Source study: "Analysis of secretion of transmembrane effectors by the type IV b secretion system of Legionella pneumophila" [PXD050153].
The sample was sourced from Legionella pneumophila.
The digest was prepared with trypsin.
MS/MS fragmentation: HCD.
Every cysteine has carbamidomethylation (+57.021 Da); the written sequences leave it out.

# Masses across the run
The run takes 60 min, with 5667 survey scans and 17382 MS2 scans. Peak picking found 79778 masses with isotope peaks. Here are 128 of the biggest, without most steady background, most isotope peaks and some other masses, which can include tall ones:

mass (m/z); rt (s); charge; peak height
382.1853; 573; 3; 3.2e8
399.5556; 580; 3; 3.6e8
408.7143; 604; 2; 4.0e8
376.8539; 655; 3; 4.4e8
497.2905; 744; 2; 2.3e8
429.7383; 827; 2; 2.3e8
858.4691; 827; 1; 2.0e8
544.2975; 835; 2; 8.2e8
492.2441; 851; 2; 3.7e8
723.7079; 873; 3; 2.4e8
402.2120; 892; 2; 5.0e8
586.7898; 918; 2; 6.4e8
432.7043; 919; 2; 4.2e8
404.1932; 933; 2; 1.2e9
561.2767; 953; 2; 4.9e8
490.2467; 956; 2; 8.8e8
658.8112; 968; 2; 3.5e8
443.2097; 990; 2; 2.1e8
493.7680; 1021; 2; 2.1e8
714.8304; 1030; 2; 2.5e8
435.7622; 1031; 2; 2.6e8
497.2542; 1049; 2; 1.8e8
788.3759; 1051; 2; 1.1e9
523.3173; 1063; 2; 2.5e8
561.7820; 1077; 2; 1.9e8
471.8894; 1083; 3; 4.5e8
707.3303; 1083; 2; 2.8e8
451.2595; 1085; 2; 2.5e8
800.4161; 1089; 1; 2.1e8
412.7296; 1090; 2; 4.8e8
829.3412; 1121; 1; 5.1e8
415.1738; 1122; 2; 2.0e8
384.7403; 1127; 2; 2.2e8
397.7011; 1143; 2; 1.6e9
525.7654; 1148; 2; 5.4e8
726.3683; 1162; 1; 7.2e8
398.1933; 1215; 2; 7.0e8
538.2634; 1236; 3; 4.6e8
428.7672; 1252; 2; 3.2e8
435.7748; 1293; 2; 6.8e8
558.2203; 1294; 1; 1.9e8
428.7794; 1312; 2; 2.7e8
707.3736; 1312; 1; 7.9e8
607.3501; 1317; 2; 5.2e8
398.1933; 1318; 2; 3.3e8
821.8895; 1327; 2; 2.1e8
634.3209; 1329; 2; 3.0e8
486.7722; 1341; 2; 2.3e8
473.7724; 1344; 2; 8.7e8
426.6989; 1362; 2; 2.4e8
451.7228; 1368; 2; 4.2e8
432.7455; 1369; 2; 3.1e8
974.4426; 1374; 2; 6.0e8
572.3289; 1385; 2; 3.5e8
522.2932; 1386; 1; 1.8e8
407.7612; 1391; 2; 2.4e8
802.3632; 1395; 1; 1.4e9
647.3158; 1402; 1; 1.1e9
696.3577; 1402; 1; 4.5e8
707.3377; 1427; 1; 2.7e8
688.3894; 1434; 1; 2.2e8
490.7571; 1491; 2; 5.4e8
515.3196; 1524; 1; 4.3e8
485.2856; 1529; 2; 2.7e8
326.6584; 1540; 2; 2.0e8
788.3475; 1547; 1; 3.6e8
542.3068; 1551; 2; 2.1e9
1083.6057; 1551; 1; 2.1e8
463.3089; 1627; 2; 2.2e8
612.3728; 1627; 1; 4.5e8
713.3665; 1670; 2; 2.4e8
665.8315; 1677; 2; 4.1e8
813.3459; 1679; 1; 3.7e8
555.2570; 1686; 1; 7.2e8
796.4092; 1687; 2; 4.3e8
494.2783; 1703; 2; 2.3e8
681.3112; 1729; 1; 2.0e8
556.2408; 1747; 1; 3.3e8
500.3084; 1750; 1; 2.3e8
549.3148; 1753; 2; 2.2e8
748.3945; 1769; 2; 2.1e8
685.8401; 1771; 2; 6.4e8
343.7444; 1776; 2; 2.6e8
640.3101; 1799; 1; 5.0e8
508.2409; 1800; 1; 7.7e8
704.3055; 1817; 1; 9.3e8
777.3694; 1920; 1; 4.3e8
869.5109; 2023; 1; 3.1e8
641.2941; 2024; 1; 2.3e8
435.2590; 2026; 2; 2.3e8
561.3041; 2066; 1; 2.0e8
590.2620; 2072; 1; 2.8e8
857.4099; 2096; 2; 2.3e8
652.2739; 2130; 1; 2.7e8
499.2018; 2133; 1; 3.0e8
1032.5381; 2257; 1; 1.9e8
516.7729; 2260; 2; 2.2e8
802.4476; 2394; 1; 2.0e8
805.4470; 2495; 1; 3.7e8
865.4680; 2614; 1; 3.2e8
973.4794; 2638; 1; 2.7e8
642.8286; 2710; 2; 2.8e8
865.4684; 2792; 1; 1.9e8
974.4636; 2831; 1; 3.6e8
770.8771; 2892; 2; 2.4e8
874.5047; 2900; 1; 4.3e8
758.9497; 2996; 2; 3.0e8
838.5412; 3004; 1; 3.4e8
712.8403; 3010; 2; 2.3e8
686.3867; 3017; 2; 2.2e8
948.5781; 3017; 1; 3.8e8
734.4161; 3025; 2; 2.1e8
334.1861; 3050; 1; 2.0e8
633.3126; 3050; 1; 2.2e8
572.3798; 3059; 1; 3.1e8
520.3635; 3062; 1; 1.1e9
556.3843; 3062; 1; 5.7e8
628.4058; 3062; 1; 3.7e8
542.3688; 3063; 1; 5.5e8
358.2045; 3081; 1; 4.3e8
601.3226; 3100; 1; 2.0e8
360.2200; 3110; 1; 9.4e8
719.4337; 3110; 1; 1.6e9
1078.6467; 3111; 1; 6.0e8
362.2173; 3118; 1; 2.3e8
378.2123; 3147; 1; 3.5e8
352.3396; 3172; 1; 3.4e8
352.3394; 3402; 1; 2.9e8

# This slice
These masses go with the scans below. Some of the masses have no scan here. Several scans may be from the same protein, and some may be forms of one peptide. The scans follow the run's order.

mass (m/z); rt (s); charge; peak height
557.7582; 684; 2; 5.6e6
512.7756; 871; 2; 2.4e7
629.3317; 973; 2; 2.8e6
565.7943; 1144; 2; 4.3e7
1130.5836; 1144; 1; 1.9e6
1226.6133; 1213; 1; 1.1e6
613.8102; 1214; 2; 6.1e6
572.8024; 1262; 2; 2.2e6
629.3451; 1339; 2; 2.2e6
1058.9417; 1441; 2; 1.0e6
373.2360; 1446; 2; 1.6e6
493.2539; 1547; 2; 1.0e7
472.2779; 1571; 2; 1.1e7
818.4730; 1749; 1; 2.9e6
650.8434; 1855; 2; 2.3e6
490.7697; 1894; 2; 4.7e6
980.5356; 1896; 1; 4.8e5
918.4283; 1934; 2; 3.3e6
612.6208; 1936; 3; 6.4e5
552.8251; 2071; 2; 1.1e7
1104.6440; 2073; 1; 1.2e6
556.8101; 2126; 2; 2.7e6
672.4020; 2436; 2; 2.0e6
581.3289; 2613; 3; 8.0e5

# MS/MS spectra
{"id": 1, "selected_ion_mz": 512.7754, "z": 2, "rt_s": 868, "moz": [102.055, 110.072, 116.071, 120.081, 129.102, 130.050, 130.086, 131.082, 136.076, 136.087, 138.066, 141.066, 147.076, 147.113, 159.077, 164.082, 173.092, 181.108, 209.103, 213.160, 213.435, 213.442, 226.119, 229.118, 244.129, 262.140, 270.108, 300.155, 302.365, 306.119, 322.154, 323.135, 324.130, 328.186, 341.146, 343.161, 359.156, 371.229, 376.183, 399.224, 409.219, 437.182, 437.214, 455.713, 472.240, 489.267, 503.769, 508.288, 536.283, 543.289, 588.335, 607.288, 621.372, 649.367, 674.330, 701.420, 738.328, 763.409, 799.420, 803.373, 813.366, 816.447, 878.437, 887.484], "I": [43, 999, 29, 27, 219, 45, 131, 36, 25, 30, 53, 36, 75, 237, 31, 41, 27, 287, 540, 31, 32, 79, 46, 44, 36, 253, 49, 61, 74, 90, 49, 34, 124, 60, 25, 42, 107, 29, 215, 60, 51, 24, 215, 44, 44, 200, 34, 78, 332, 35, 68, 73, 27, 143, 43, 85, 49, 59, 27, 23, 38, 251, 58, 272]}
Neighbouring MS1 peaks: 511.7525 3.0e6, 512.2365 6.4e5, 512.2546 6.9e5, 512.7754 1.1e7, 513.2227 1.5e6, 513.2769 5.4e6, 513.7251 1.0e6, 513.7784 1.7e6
Ranked matches:
1. HADLVLNDK - 0.99
Source protein: Fimbrial biogenesis and twitching motility protein PilF (lpg1546, Q5ZV94)
Peak assignments:
imm H 110.072
b2 209.103
b5 536.283
a2 181.108
y8 887.484
y2 262.140
y7 816.447
y1 147.113
y1-H2O 129.102
y3 376.183
b4 437.214
y4 489.267
b6 649.367
y1-NH3 130.086
b3 324.130
y3-NH3 359.156
b3-H2O 306.119
y6 701.420
a5 508.288
y5 588.335
internal ADL 300.155
internal DLV 328.186
internal ADLV 399.224
b7 763.409
b8 878.437
a4 409.219
y4-NH3 472.240
internal DL 229.118
internal LND 343.161
y2-H2O 244.129
precursor-H2O++ 503.769
internal LV 213.160
a6 621.372
y7-NH3 799.420

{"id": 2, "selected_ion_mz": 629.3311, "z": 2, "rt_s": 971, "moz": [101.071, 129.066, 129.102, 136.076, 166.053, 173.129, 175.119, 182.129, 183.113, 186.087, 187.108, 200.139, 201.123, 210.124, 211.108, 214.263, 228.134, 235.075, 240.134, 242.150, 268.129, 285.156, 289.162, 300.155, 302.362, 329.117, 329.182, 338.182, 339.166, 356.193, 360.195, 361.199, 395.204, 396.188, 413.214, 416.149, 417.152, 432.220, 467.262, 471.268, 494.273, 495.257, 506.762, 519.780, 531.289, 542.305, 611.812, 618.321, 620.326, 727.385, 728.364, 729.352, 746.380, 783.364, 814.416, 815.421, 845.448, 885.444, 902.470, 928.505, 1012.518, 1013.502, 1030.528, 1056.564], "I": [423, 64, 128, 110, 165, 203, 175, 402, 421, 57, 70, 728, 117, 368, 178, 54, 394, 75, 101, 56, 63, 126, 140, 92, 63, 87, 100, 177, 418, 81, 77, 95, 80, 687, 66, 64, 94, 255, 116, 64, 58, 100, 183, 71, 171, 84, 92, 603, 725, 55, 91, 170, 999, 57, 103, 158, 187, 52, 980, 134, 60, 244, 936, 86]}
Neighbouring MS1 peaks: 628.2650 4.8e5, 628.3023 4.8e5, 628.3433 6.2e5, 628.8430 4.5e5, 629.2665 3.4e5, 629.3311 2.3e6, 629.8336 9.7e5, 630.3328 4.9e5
Ranked matches:
1. QVQGVQSVE[+14.0157]NR - 0.90
Source protein: BON domain-containing protein (I8Y58_002270, A0A128Y4Q3)
Peak assignments:
y6 746.380
y8 902.470
y9 1030.528
a2 200.139
precursor-H2O++ 620.326
b4-NH3 396.188
y5 618.321
a1 101.071
b3-NH3 339.166
b2 228.134
b2-H2O 210.124
y3 432.220
y9-NH3 1013.502
y7 845.448
y9-H2O++ 506.762
b2-NH3 211.108
b3-H2O 338.182
y1 175.119
y4 531.289
y6-NH3 729.352
y2 289.162
internal VQG 285.156
b5-NH3 495.257
y6-H2O 728.364
b3 356.193
b4-H2O 395.204
internal SV 187.108
b4 413.214
y9-H2O 1012.518
b5-H2O 494.273
internal QG 186.087
y8-NH3 885.444

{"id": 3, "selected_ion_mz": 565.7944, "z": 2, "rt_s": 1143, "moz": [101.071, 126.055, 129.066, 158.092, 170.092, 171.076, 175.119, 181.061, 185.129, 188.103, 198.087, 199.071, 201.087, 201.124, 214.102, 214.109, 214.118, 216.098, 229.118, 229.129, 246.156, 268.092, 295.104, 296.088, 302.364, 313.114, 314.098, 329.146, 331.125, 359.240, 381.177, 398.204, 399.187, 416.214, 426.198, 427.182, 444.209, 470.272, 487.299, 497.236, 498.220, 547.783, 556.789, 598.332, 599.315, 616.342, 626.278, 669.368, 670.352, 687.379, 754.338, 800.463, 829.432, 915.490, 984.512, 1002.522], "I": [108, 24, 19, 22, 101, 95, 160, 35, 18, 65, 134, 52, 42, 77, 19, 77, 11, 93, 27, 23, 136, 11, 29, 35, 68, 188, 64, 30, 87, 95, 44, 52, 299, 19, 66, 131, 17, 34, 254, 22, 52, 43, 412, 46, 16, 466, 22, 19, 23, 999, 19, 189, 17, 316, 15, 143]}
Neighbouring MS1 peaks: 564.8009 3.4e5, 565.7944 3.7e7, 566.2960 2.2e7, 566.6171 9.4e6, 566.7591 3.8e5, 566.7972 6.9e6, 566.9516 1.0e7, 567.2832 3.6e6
Ranked matches:
1. QSDIAEQIAR - 0.99
Source protein: BON domain-containing protein (I8Y58_002270, A0A128Y4Q3)
Peak assignments:
y6 687.379
y5 616.342
precursor-H2O++ 556.789
y8 915.490
y4 487.299
y7 800.463
b3-H2O 313.114
y1 175.119
y9 1002.522
y2 246.156
b2-H2O 198.087
b4-NH3 427.182
a1 101.071
y3 359.240
b2 216.098
b3 331.125
internal DI-CO 201.124
b4-H2O 426.198
a2 188.103
b3-NH3 314.098
b2-NH3 199.071
b5-NH3 498.220
y5-H2O 598.332
internal AE 201.087
y4-NH3 470.272
internal AEQ 329.146
internal DI 229.118
y2-NH3 229.129
y6-NH3 670.352
y1-NH3 158.092
b6-H2O 626.278
b5-H2O 497.236
b7-H2O 754.338
y6-H2O 669.368
a4 416.214
internal IA 185.129
b4 444.209
y5-NH3 599.315
y9-H2O 984.512

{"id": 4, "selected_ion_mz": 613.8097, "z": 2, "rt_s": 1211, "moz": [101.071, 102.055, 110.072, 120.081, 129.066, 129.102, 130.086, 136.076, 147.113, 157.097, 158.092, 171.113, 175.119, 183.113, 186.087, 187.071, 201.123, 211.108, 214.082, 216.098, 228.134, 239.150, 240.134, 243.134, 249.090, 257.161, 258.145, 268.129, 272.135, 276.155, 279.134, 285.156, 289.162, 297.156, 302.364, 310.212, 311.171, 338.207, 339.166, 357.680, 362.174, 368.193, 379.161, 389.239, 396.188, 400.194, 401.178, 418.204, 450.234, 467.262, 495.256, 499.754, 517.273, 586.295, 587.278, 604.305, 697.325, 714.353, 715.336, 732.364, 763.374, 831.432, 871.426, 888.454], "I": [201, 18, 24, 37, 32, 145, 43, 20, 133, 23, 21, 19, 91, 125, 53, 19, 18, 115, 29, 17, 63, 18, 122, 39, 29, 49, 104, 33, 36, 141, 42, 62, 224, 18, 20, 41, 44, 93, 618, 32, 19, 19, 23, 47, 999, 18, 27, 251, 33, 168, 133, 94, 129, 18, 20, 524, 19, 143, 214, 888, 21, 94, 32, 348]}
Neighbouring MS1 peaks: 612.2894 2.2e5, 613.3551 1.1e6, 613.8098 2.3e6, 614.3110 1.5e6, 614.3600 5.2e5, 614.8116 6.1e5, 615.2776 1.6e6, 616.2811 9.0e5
Ranked matches:
1. [-17.0265]-QVQGVQSVENR - 0.99
Source protein: BON domain-containing protein (I8Y58_002270, A0A128Y4Q3)
Peak assignments:
b4 396.188
y6 732.364
b3 339.166
y5 604.305
y8 888.454
y3 418.204
y2 289.162
y6-NH3 715.336
imm Q 101.071
a5 467.262
internal GV-CO 129.102
y6-H2O 714.353
b5 495.256
y4 517.273
a2 183.113
b2 211.108
y7 831.432
y9-H2O++ 499.754
y1 175.119
internal VQ 228.134
internal VQG 285.156
internal QG 186.087
a3 311.171
y2-NH3 272.135
y6-H2O++ 357.680
y8-NH3 871.426
y3-NH3 401.178
b4-NH3 379.161
internal GV 157.097
y1-NH3 158.092
y5-NH3 587.278
a4 368.193
y3-H2O 400.194
imm E 102.055
y5-H2O 586.295
internal QS 216.098

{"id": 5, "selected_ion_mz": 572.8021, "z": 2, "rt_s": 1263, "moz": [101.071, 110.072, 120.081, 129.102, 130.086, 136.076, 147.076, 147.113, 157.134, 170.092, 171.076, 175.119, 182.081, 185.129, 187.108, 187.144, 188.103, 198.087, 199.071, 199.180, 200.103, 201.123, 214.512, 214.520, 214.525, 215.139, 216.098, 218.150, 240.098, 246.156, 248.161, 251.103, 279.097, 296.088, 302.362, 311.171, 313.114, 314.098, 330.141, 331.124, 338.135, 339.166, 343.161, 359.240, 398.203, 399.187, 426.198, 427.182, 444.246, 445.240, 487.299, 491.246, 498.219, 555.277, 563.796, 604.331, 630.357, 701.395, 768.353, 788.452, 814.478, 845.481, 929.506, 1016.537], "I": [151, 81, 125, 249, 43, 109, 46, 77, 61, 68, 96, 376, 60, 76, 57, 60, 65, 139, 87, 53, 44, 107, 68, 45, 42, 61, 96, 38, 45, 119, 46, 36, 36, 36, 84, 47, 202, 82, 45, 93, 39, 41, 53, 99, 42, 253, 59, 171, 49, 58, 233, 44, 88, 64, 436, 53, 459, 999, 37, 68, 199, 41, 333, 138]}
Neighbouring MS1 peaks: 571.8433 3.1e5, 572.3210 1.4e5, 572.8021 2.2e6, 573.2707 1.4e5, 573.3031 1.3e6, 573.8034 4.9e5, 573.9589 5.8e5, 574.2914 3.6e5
Compared with scan 3, the neutral mass is about 14.02 Da heavier. Shared peaks include that scan's b2, b3, y1, y2, y3 and y4. Shifted by that mass: scan 3's y5 to 630.357, y6 to 701.395, y7 to 814.478, y8 to 929.506, y9 to 1016.537.
Ranked matches:
1. QSDIAE[+14.0157]QIAR - 0.90
Source protein: BON domain-containing protein (I8Y58_002270, A0A128Y4Q3)
Peak assignments:
y6 701.395
y5 630.357
precursor-H2O++ 563.796
y1 175.119
y8 929.506
y4 487.299
b3-H2O 313.114
y7 814.478
b4-NH3 427.182
a1 101.071
b2-H2O 198.087
y9 1016.537
y2 246.156
y3 359.240
b2 216.098
b3 331.124
b5-NH3 498.219
b2-NH3 199.071
b3-NH3 314.098
internal IA 185.129
a2 188.103
internal IA-CO 157.134
b4-H2O 426.198
internal AE[+14.0157]Q 343.161
b7-H2O 768.353

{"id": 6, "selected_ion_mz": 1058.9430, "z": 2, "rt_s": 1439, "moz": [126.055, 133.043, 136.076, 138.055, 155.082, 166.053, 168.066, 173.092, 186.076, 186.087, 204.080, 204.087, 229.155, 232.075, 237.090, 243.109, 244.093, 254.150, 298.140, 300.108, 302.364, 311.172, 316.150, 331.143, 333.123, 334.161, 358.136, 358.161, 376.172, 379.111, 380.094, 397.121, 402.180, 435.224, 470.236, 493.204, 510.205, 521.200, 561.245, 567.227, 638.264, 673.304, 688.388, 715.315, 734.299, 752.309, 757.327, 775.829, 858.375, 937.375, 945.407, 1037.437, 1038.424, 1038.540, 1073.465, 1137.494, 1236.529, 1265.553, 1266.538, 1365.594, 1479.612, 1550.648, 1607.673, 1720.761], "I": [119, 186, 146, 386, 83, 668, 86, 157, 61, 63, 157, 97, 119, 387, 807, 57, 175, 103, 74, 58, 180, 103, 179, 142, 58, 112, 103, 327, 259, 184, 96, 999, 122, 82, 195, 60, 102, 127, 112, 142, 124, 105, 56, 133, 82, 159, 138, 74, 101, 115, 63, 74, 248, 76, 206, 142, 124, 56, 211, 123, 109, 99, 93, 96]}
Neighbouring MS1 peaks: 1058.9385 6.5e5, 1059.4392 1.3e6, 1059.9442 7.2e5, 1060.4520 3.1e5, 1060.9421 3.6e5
Ranked matches:
1. DQNYVHTSGAYENAGLCAM[+15.9949] - 0.99
Source protein: Fimbrial biogenesis and twitching motility protein PilF (lpg1546, Q5ZV94)
Peak assignments:
y3 397.121
y2 237.090
y1 166.053
internal CA 232.075
b10 1073.465
imm C(cam) 133.043
y3-H2O 379.111
b2 244.093
y7 752.309
y2-CH4SO 173.092
internal CA-CO 204.080
imm Y 136.076
internal GLC 331.143
y5 567.227
b6 757.327
b4 521.200
b11 1236.529
y6 638.264
internal AGLC 402.180
b13 1479.612
b3 358.136
y4 510.205
b7 858.375
b14 1550.648
b16 1720.761
b15 1607.673
b14++ 775.829
internal NA 186.087
b8 945.407
b9-NH3++ 493.204
y3-CH4SO 333.123
internal QN 243.109

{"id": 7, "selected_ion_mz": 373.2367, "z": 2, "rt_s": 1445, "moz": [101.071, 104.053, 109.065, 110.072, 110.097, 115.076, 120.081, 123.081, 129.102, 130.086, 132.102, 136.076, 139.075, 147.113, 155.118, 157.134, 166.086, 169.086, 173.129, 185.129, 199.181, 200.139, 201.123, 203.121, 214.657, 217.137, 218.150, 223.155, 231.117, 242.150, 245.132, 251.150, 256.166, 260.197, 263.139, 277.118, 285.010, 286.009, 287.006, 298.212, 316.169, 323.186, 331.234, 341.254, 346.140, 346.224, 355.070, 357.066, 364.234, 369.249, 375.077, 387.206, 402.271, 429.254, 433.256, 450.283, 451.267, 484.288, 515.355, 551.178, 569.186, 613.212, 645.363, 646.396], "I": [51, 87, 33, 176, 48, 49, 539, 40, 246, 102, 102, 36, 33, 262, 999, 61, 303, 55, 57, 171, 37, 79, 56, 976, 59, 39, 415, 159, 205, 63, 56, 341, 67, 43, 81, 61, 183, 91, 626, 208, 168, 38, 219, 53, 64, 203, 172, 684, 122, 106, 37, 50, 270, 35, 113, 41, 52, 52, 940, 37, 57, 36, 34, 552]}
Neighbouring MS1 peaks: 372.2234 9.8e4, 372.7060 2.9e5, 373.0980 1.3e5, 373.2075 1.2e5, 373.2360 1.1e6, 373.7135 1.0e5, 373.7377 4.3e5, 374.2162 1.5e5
Ranked matches:
1. VMLALAK - 0.98
Source protein: Fimbrial biogenesis and twitching motility protein PilF (lpg1546, Q5ZV94)
Peak assignments:
a2 203.121
y5 515.355
y6 646.396
y2 218.150
y4 402.271
y1 147.113
y1-H2O 129.102
y3 331.234
internal LAL 298.212
b2 231.117
internal MLA 316.169
precursor-H2O++ 364.234
internal LALA 369.249
y1-NH3 130.086
imm M 104.053
y2-H2O 200.139
internal ALA 256.166
y2-NH3 201.123
internal MLAL 429.254

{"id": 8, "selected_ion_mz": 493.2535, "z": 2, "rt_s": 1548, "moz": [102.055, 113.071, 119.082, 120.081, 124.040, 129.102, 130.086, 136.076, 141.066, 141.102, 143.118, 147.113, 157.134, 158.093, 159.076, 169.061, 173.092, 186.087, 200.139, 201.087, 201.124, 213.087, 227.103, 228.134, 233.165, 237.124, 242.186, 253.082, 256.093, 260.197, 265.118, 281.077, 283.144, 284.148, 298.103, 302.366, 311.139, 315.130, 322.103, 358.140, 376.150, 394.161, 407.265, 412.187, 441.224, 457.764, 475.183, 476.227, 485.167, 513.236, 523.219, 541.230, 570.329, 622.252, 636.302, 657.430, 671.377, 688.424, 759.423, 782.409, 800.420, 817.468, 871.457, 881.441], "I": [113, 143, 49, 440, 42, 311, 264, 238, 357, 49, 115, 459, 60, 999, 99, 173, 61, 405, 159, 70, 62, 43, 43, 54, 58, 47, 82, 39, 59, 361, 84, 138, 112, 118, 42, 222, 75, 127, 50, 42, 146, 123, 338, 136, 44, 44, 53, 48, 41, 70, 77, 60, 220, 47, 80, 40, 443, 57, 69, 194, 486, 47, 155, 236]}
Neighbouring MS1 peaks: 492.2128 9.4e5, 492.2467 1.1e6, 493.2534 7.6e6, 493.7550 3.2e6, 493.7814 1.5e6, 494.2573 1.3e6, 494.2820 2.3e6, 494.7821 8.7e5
Ranked matches:
1. NAETYFLK - 0.99
Source protein: Fimbrial biogenesis and twitching motility protein PilF (lpg1546, Q5ZV94)
Peak assignments:
a2 158.093
y6 800.420
y1 147.113
y5 671.377
imm F 120.081
b2 186.087
y2 260.197
y3 407.265
y1-H2O 129.102
y1-NH3 130.086
imm Y 136.076
y4 570.329
y6-H2O 782.409
b2-NH3 169.061
y7 871.457
internal ETY-H2O 376.150
internal TYF 412.187
b3 315.130
internal ETY 394.161
imm E 102.055
internal YF-CO 283.144
internal TY 265.118
y2-H2O 242.186
internal YF 311.139
internal AE 201.087
internal AE-CO 173.092
internal ETYF 541.230
internal TY-CO 237.124
b3-NH3 298.103

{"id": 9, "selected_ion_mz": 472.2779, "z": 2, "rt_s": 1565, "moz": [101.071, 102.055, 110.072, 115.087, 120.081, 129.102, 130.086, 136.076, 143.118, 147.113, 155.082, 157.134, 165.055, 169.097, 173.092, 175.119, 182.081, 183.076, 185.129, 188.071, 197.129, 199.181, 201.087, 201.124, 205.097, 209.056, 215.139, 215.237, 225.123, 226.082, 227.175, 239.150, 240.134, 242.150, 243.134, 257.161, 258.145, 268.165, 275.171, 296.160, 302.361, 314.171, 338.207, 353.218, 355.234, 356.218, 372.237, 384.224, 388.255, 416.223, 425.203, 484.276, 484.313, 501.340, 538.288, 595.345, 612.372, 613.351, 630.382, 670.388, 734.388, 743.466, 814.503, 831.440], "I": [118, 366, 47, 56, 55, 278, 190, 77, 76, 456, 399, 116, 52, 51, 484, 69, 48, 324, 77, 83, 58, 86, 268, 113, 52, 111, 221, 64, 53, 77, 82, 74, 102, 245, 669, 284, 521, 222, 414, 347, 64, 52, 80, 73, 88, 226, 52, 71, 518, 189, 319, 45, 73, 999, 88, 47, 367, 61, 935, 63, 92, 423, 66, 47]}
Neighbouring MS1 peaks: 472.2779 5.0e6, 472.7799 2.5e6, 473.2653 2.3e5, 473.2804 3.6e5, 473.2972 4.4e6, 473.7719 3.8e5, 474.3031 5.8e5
Ranked matches:
1. EALELLQK - 0.99
Source protein: Fimbrial biogenesis and twitching motility protein PilF (lpg1546, Q5ZV94)
Peak assignments:
y4 501.340
y5 630.382
internal LE 243.134
y2-NH3 258.145
y3 388.255
a2 173.092
y1 147.113
y6 743.466
y2 275.171
y5-H2O 612.372
a1 102.055
b3-H2O 296.160
b2-H2O 183.076
b4-H2O 425.203
y2-H2O 257.161
y1-H2O 129.102
b2 201.087
internal LQ 242.150
internal LEL 356.218
internal LE-CO 215.139
y1-NH3 130.086
imm Q 101.071
internal AL-CO 157.134
b5-H2O 538.288
internal LLQ 355.234
internal LL-CO 199.181
internal LL 227.175
internal LEL-H2O 338.207
internal AL 185.129
y4-NH3 484.313
y7 814.503
y5-NH3 613.351
internal LE-H2O 225.123
y6++ 372.237
b3 314.171
internal ELLQ 484.276

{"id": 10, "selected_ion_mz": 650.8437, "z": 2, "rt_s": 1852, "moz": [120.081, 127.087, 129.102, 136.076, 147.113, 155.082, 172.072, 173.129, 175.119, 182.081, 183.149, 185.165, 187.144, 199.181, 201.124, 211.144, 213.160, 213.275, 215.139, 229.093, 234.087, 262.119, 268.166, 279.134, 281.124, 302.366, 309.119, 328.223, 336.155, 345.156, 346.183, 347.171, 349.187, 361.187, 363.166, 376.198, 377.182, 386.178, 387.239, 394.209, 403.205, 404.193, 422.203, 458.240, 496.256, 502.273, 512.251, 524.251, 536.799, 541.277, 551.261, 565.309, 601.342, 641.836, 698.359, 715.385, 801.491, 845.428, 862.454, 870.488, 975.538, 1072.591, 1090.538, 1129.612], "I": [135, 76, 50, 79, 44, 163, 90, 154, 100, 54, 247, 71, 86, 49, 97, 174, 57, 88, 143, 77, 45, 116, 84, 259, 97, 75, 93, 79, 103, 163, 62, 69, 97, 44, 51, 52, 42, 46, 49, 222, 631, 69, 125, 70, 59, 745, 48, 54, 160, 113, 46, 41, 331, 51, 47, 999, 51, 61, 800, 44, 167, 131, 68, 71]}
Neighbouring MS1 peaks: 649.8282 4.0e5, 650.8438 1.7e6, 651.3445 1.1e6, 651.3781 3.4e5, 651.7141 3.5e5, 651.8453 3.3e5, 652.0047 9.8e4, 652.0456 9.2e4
Ranked matches: unassigned

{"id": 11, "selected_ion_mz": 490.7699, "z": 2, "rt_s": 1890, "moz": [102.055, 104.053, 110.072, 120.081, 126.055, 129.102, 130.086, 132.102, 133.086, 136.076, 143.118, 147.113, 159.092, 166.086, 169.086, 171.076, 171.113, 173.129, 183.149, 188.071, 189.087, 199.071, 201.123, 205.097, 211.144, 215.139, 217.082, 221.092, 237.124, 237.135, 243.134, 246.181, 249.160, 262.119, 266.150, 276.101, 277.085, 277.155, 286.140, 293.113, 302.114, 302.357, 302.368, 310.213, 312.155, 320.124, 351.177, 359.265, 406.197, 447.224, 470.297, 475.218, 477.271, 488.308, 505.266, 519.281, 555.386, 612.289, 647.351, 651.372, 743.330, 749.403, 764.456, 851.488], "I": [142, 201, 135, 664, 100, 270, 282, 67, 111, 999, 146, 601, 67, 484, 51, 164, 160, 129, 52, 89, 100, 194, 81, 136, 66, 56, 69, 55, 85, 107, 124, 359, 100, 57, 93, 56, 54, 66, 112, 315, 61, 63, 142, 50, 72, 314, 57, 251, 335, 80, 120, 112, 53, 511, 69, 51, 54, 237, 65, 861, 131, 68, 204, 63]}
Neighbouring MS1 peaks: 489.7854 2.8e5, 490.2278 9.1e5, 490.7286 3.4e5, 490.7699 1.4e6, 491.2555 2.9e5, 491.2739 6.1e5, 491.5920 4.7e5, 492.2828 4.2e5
Ranked matches:
1. ESLYELVK - 0.99
Source protein: Fimbrial biogenesis and twitching motility protein PilF (lpg1546, Q5ZV94)
Peak assignments:
imm Y 136.076
y5 651.372
y1 147.113
y4 488.308
y2 246.181
internal LYE 406.197
internal YE 293.113
y1-NH3 130.086
y1-H2O 129.102
y3 359.265
y6 764.456
b2-H2O 199.071
a1 102.055
internal SL-CO 173.129
internal EL 243.134
y4-H2O 470.297
b4-H2O 475.218
a2 189.087
internal LY-CO 249.160
internal SL 201.123
b3-H2O 312.155
internal YELV 505.266
b2 217.082
internal LY 277.155
y7 851.488
internal EL-CO 215.139
internal LYEL 519.281

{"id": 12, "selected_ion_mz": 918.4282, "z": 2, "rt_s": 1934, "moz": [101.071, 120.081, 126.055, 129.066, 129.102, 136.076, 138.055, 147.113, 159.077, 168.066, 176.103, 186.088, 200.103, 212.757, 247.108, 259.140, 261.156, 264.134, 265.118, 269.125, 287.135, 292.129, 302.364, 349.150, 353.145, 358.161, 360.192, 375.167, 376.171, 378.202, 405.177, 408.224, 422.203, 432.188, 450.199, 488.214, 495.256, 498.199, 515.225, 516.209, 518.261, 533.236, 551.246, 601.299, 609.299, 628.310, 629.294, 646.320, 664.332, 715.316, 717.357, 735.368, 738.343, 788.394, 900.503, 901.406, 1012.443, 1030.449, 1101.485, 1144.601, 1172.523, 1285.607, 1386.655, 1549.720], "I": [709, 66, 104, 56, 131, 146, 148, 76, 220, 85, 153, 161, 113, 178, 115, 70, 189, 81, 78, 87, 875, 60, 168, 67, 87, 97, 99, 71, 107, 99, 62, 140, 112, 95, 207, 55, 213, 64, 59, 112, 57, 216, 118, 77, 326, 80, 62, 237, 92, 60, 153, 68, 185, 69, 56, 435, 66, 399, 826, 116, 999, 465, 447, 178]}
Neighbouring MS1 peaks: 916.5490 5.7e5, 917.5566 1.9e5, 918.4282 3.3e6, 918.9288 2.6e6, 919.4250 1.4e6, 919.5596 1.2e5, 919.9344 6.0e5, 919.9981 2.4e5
Ranked matches:
1. TGQYTLAAEYENSFNK - 0.99
Source protein: Fimbrial biogenesis and twitching motility protein PilF (lpg1546, Q5ZV94)
Peak assignments:
y10 1172.523
b3 287.135
y9 1101.485
imm Q 101.071
y11 1285.607
y12 1386.655
y7 901.406
y8 1030.449
y5 609.299
b6-H2O 646.320
b2 159.077
b5-H2O 533.236
y4 495.256
b4 450.199
y2 261.156
y6 738.343
y13 1549.720
internal GQ 186.088
b7-H2O 717.357
imm Y 136.076
y3 408.224
y1-H2O 129.102
b5 551.246
internal YT-H2O 247.108
a4 422.203
internal YTL-H2O 360.192
internal YTL 378.202
b4-H2O 432.188
b6 664.332
b3-H2O 269.125
internal QY-CO 264.134
internal YT 265.118
y1 147.113
a3 259.140
b8-H2O 788.394
b7 735.368
internal GQY 349.150
y8-H2O 1012.443
imm F 120.081
internal QY 292.129

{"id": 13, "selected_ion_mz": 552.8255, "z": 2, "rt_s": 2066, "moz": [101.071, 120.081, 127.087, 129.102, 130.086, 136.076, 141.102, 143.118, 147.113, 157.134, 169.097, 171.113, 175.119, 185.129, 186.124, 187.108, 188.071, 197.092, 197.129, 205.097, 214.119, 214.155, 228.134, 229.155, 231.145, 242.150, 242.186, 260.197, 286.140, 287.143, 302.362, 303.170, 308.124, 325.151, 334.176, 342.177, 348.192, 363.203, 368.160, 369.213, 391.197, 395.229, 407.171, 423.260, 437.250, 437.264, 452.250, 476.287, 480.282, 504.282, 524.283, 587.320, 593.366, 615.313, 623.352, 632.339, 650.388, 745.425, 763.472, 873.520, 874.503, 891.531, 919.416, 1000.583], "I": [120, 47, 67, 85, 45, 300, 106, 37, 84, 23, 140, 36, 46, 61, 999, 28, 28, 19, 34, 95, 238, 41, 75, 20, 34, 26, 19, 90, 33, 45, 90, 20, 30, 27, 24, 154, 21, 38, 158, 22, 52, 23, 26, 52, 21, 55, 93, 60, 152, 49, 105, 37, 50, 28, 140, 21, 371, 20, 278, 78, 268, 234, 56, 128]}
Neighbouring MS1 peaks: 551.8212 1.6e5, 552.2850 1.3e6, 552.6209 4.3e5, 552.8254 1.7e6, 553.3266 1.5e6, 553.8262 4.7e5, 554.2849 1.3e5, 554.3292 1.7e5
Ranked matches:
1. NVQLGLGYLK - 0.99
Source protein: Fimbrial biogenesis and twitching motility protein PilF (lpg1546, Q5ZV94)
Peak assignments:
a2 186.124
y6 650.388
imm Y 136.076
y7 763.472
y8-NH3 874.503
b2 214.119
y8 891.531
b3 342.177
y4 480.282
imm Q 101.071
y2 260.197
y1-H2O 129.102
y1 147.113
internal VQ 228.134
internal GLGY 391.197
y3 423.260
y5 593.366
y1-NH3 130.086
internal QL-CO 214.155
internal LG-CO 143.118
internal LG 171.113
b3-NH3 325.151
internal QL 242.150
internal LGY 334.176
b4-H2O 437.250
y2-H2O 242.186
b2-NH3 197.092

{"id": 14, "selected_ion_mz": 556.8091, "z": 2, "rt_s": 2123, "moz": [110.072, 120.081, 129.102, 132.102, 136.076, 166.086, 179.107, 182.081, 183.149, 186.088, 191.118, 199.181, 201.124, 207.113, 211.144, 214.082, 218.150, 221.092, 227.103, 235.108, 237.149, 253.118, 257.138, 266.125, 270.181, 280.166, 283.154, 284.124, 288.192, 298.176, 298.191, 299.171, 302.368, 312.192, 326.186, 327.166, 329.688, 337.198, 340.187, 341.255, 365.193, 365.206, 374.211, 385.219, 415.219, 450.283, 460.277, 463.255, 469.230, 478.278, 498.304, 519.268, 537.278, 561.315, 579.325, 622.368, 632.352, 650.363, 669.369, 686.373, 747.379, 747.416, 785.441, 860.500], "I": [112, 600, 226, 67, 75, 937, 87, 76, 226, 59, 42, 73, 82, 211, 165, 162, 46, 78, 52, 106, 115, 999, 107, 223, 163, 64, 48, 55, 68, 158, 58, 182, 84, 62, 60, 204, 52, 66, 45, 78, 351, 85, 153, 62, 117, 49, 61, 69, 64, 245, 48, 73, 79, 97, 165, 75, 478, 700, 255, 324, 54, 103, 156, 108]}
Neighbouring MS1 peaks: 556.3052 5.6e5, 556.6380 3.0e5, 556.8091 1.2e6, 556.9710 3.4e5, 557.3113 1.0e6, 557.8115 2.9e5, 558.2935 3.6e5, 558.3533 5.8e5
Ranked matches:
1. AGHVITAPISF - 0.99
Source protein: Uncharacterized protein (JBJ86_06310, A0AAN5PIK6)
Peak assignments:
y2 253.118
y1 166.086
b7 650.363
imm F 120.081
b7-H2O 632.352
b4 365.193
b5 478.278
internal PI-CO 183.149
b3 266.125
b6 579.325
internal PI 211.144
internal PIS 298.176
b8++ 374.211
imm H 110.072
b9 860.500
y2-H2O 235.108
b8 747.416
b6-H2O 561.315
b8-H2O++ 365.206
internal IS 201.124
a7 622.368
y4 463.255
a4 337.198
internal PIS-H2O 280.166
a5 450.283

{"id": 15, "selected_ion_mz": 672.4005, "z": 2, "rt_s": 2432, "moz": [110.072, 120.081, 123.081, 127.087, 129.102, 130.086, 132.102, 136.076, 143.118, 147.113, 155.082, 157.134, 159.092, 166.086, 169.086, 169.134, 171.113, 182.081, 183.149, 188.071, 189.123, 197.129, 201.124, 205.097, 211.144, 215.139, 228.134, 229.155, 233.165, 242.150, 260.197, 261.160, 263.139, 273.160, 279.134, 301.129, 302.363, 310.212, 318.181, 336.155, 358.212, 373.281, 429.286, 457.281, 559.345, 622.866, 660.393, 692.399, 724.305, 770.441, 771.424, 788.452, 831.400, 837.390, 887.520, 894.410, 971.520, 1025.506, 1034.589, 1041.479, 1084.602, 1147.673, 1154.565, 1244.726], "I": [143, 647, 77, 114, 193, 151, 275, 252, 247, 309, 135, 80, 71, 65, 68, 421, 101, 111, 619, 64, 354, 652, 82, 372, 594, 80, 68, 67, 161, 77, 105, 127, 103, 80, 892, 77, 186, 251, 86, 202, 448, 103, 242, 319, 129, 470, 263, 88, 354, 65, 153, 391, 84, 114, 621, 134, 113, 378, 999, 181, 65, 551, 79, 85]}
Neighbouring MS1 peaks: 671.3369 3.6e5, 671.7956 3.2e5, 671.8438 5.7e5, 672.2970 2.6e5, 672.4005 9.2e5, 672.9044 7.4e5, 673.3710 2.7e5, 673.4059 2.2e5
Ranked matches:
1. VPLFVQTGELIK - 0.99
Source protein: Elongation factor P (efp, Q5ZYS4)
Peak assignments:
y9 1034.589
b2 197.129
imm F 120.081
y8 887.520
internal PL-CO 183.149
internal PL 211.144
y10 1147.673
y11++ 622.866
internal PLF 358.212
a2 169.134
y7 788.452
b4 457.281
y1 147.113
y6 660.393
b3 310.212
a4 429.286
y1-H2O 129.102
internal LF-CO 233.165
y7-NH3 771.424
y1-NH3 130.086
y5 559.345
internal LF 261.160
b9 971.520
y2 260.197
y3 373.281
y11 1244.726
internal VQ 228.134
b10 1084.602
y7-H2O 770.441

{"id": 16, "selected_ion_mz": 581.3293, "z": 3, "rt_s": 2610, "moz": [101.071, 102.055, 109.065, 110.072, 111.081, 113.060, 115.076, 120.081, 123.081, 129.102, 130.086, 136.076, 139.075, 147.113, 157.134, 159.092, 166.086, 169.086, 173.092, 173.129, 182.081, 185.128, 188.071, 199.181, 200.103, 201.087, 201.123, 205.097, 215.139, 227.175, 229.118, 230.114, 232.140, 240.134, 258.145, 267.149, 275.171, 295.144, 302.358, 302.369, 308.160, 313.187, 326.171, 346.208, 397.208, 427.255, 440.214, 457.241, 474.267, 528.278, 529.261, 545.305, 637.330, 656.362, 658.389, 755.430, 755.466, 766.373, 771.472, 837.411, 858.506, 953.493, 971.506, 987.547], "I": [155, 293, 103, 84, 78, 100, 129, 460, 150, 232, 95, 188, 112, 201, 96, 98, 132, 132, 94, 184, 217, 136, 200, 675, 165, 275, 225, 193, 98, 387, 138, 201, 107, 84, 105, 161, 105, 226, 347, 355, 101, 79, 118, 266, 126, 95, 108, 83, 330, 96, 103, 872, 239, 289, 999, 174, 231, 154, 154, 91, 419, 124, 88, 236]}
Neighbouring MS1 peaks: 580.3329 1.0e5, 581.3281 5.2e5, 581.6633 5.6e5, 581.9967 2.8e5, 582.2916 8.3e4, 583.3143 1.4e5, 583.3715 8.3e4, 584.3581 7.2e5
Ranked matches:
1. LLAETQVESIIAQAQK - 0.99
Source protein: DNA repair protein RadA (kaiC_3, A0A378K6U5)
Peak assignments:
y6 658.389
y5 545.305
a2 199.181
y8 858.506
b2 227.175
y4 474.267
imm E 102.055
b6 656.362
internal AE 201.087
y3 346.208
y9 987.547
y1-H2O 129.102
internal SI 201.123
y1 147.113
internal TQ 230.114
internal SI-CO 173.129
b7 755.430
internal AQ 200.103
imm Q 101.071
y7 771.472
internal VE 229.118
internal LA 185.128
b9-H2O 953.493
y2-NH3 258.145
y2 275.171
y5-NH3 528.278
internal LA-CO 157.134
y1-NH3 130.086
b4 427.255
internal AE-CO 173.092
b9 971.506
y4-NH3 457.241
internal IAQ 313.187

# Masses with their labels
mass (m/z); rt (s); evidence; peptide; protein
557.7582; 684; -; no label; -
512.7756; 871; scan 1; HADLVLNDK; Fimbrial biogenesis and twitching motility protein PilF (Q5ZV94)
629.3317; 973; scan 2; QVQGVQSVE[+14.0157]NR; BON domain-containing protein (A0A128Y4Q3)
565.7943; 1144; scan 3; QSDIAEQIAR; BON domain-containing protein (A0A128Y4Q3)
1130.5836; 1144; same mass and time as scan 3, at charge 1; QSDIAEQIAR; BON domain-containing protein (A0A128Y4Q3)
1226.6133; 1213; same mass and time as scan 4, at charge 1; [-17.0265]-QVQGVQSVENR; BON domain-containing protein (A0A128Y4Q3)
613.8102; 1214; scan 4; [-17.0265]-QVQGVQSVENR; BON domain-containing protein (A0A128Y4Q3)
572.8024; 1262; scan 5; QSDIAE[+14.0157]QIAR; BON domain-containing protein (A0A128Y4Q3)
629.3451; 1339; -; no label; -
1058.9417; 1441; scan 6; DQNYVHTSGAYENAGLCAM[+15.9949]; Fimbrial biogenesis and twitching motility protein PilF (Q5ZV94)
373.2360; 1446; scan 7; VMLALAK; Fimbrial biogenesis and twitching motility protein PilF (Q5ZV94)
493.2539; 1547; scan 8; NAETYFLK; Fimbrial biogenesis and twitching motility protein PilF (Q5ZV94)
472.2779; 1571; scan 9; EALELLQK; Fimbrial biogenesis and twitching motility protein PilF (Q5ZV94)
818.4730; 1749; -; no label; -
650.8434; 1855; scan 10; no label; -
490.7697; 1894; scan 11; ESLYELVK; Fimbrial biogenesis and twitching motility protein PilF (Q5ZV94)
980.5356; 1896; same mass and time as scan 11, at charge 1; ESLYELVK; Fimbrial biogenesis and twitching motility protein PilF (Q5ZV94)
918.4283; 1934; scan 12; TGQYTLAAEYENSFNK; Fimbrial biogenesis and twitching motility protein PilF (Q5ZV94)
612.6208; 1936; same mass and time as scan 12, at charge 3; TGQYTLAAEYENSFNK; Fimbrial biogenesis and twitching motility protein PilF (Q5ZV94)
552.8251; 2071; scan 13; NVQLGLGYLK; Fimbrial biogenesis and twitching motility protein PilF (Q5ZV94)
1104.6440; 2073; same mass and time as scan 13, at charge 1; NVQLGLGYLK; Fimbrial biogenesis and twitching motility protein PilF (Q5ZV94)
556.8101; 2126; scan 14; AGHVITAPISF; Uncharacterized protein (A0AAN5PIK6)
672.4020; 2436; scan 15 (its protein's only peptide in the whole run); VPLFVQTGELIK; efp (rests on one peptide)
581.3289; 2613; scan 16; LLAETQVESIIAQAQK; DNA repair protein RadA (A0A378K6U5)

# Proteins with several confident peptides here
- Scans 1, 6, 7, 8, 9, 11, 12 and 13: 8 peptides of Fimbrial biogenesis and twitching motility protein PilF (lpg1546, Q5ZV94). These scans cover residues 44-53, 127-134, 138-156, 180-187, 197-220 and 226-241 of its 260 residues.
- Scans 2, 3, 4 and 5: 2 peptides of BON domain-containing protein (I8Y58_002270, A0A128Y4Q3). These scans cover residues 78-98 of its 103 residues.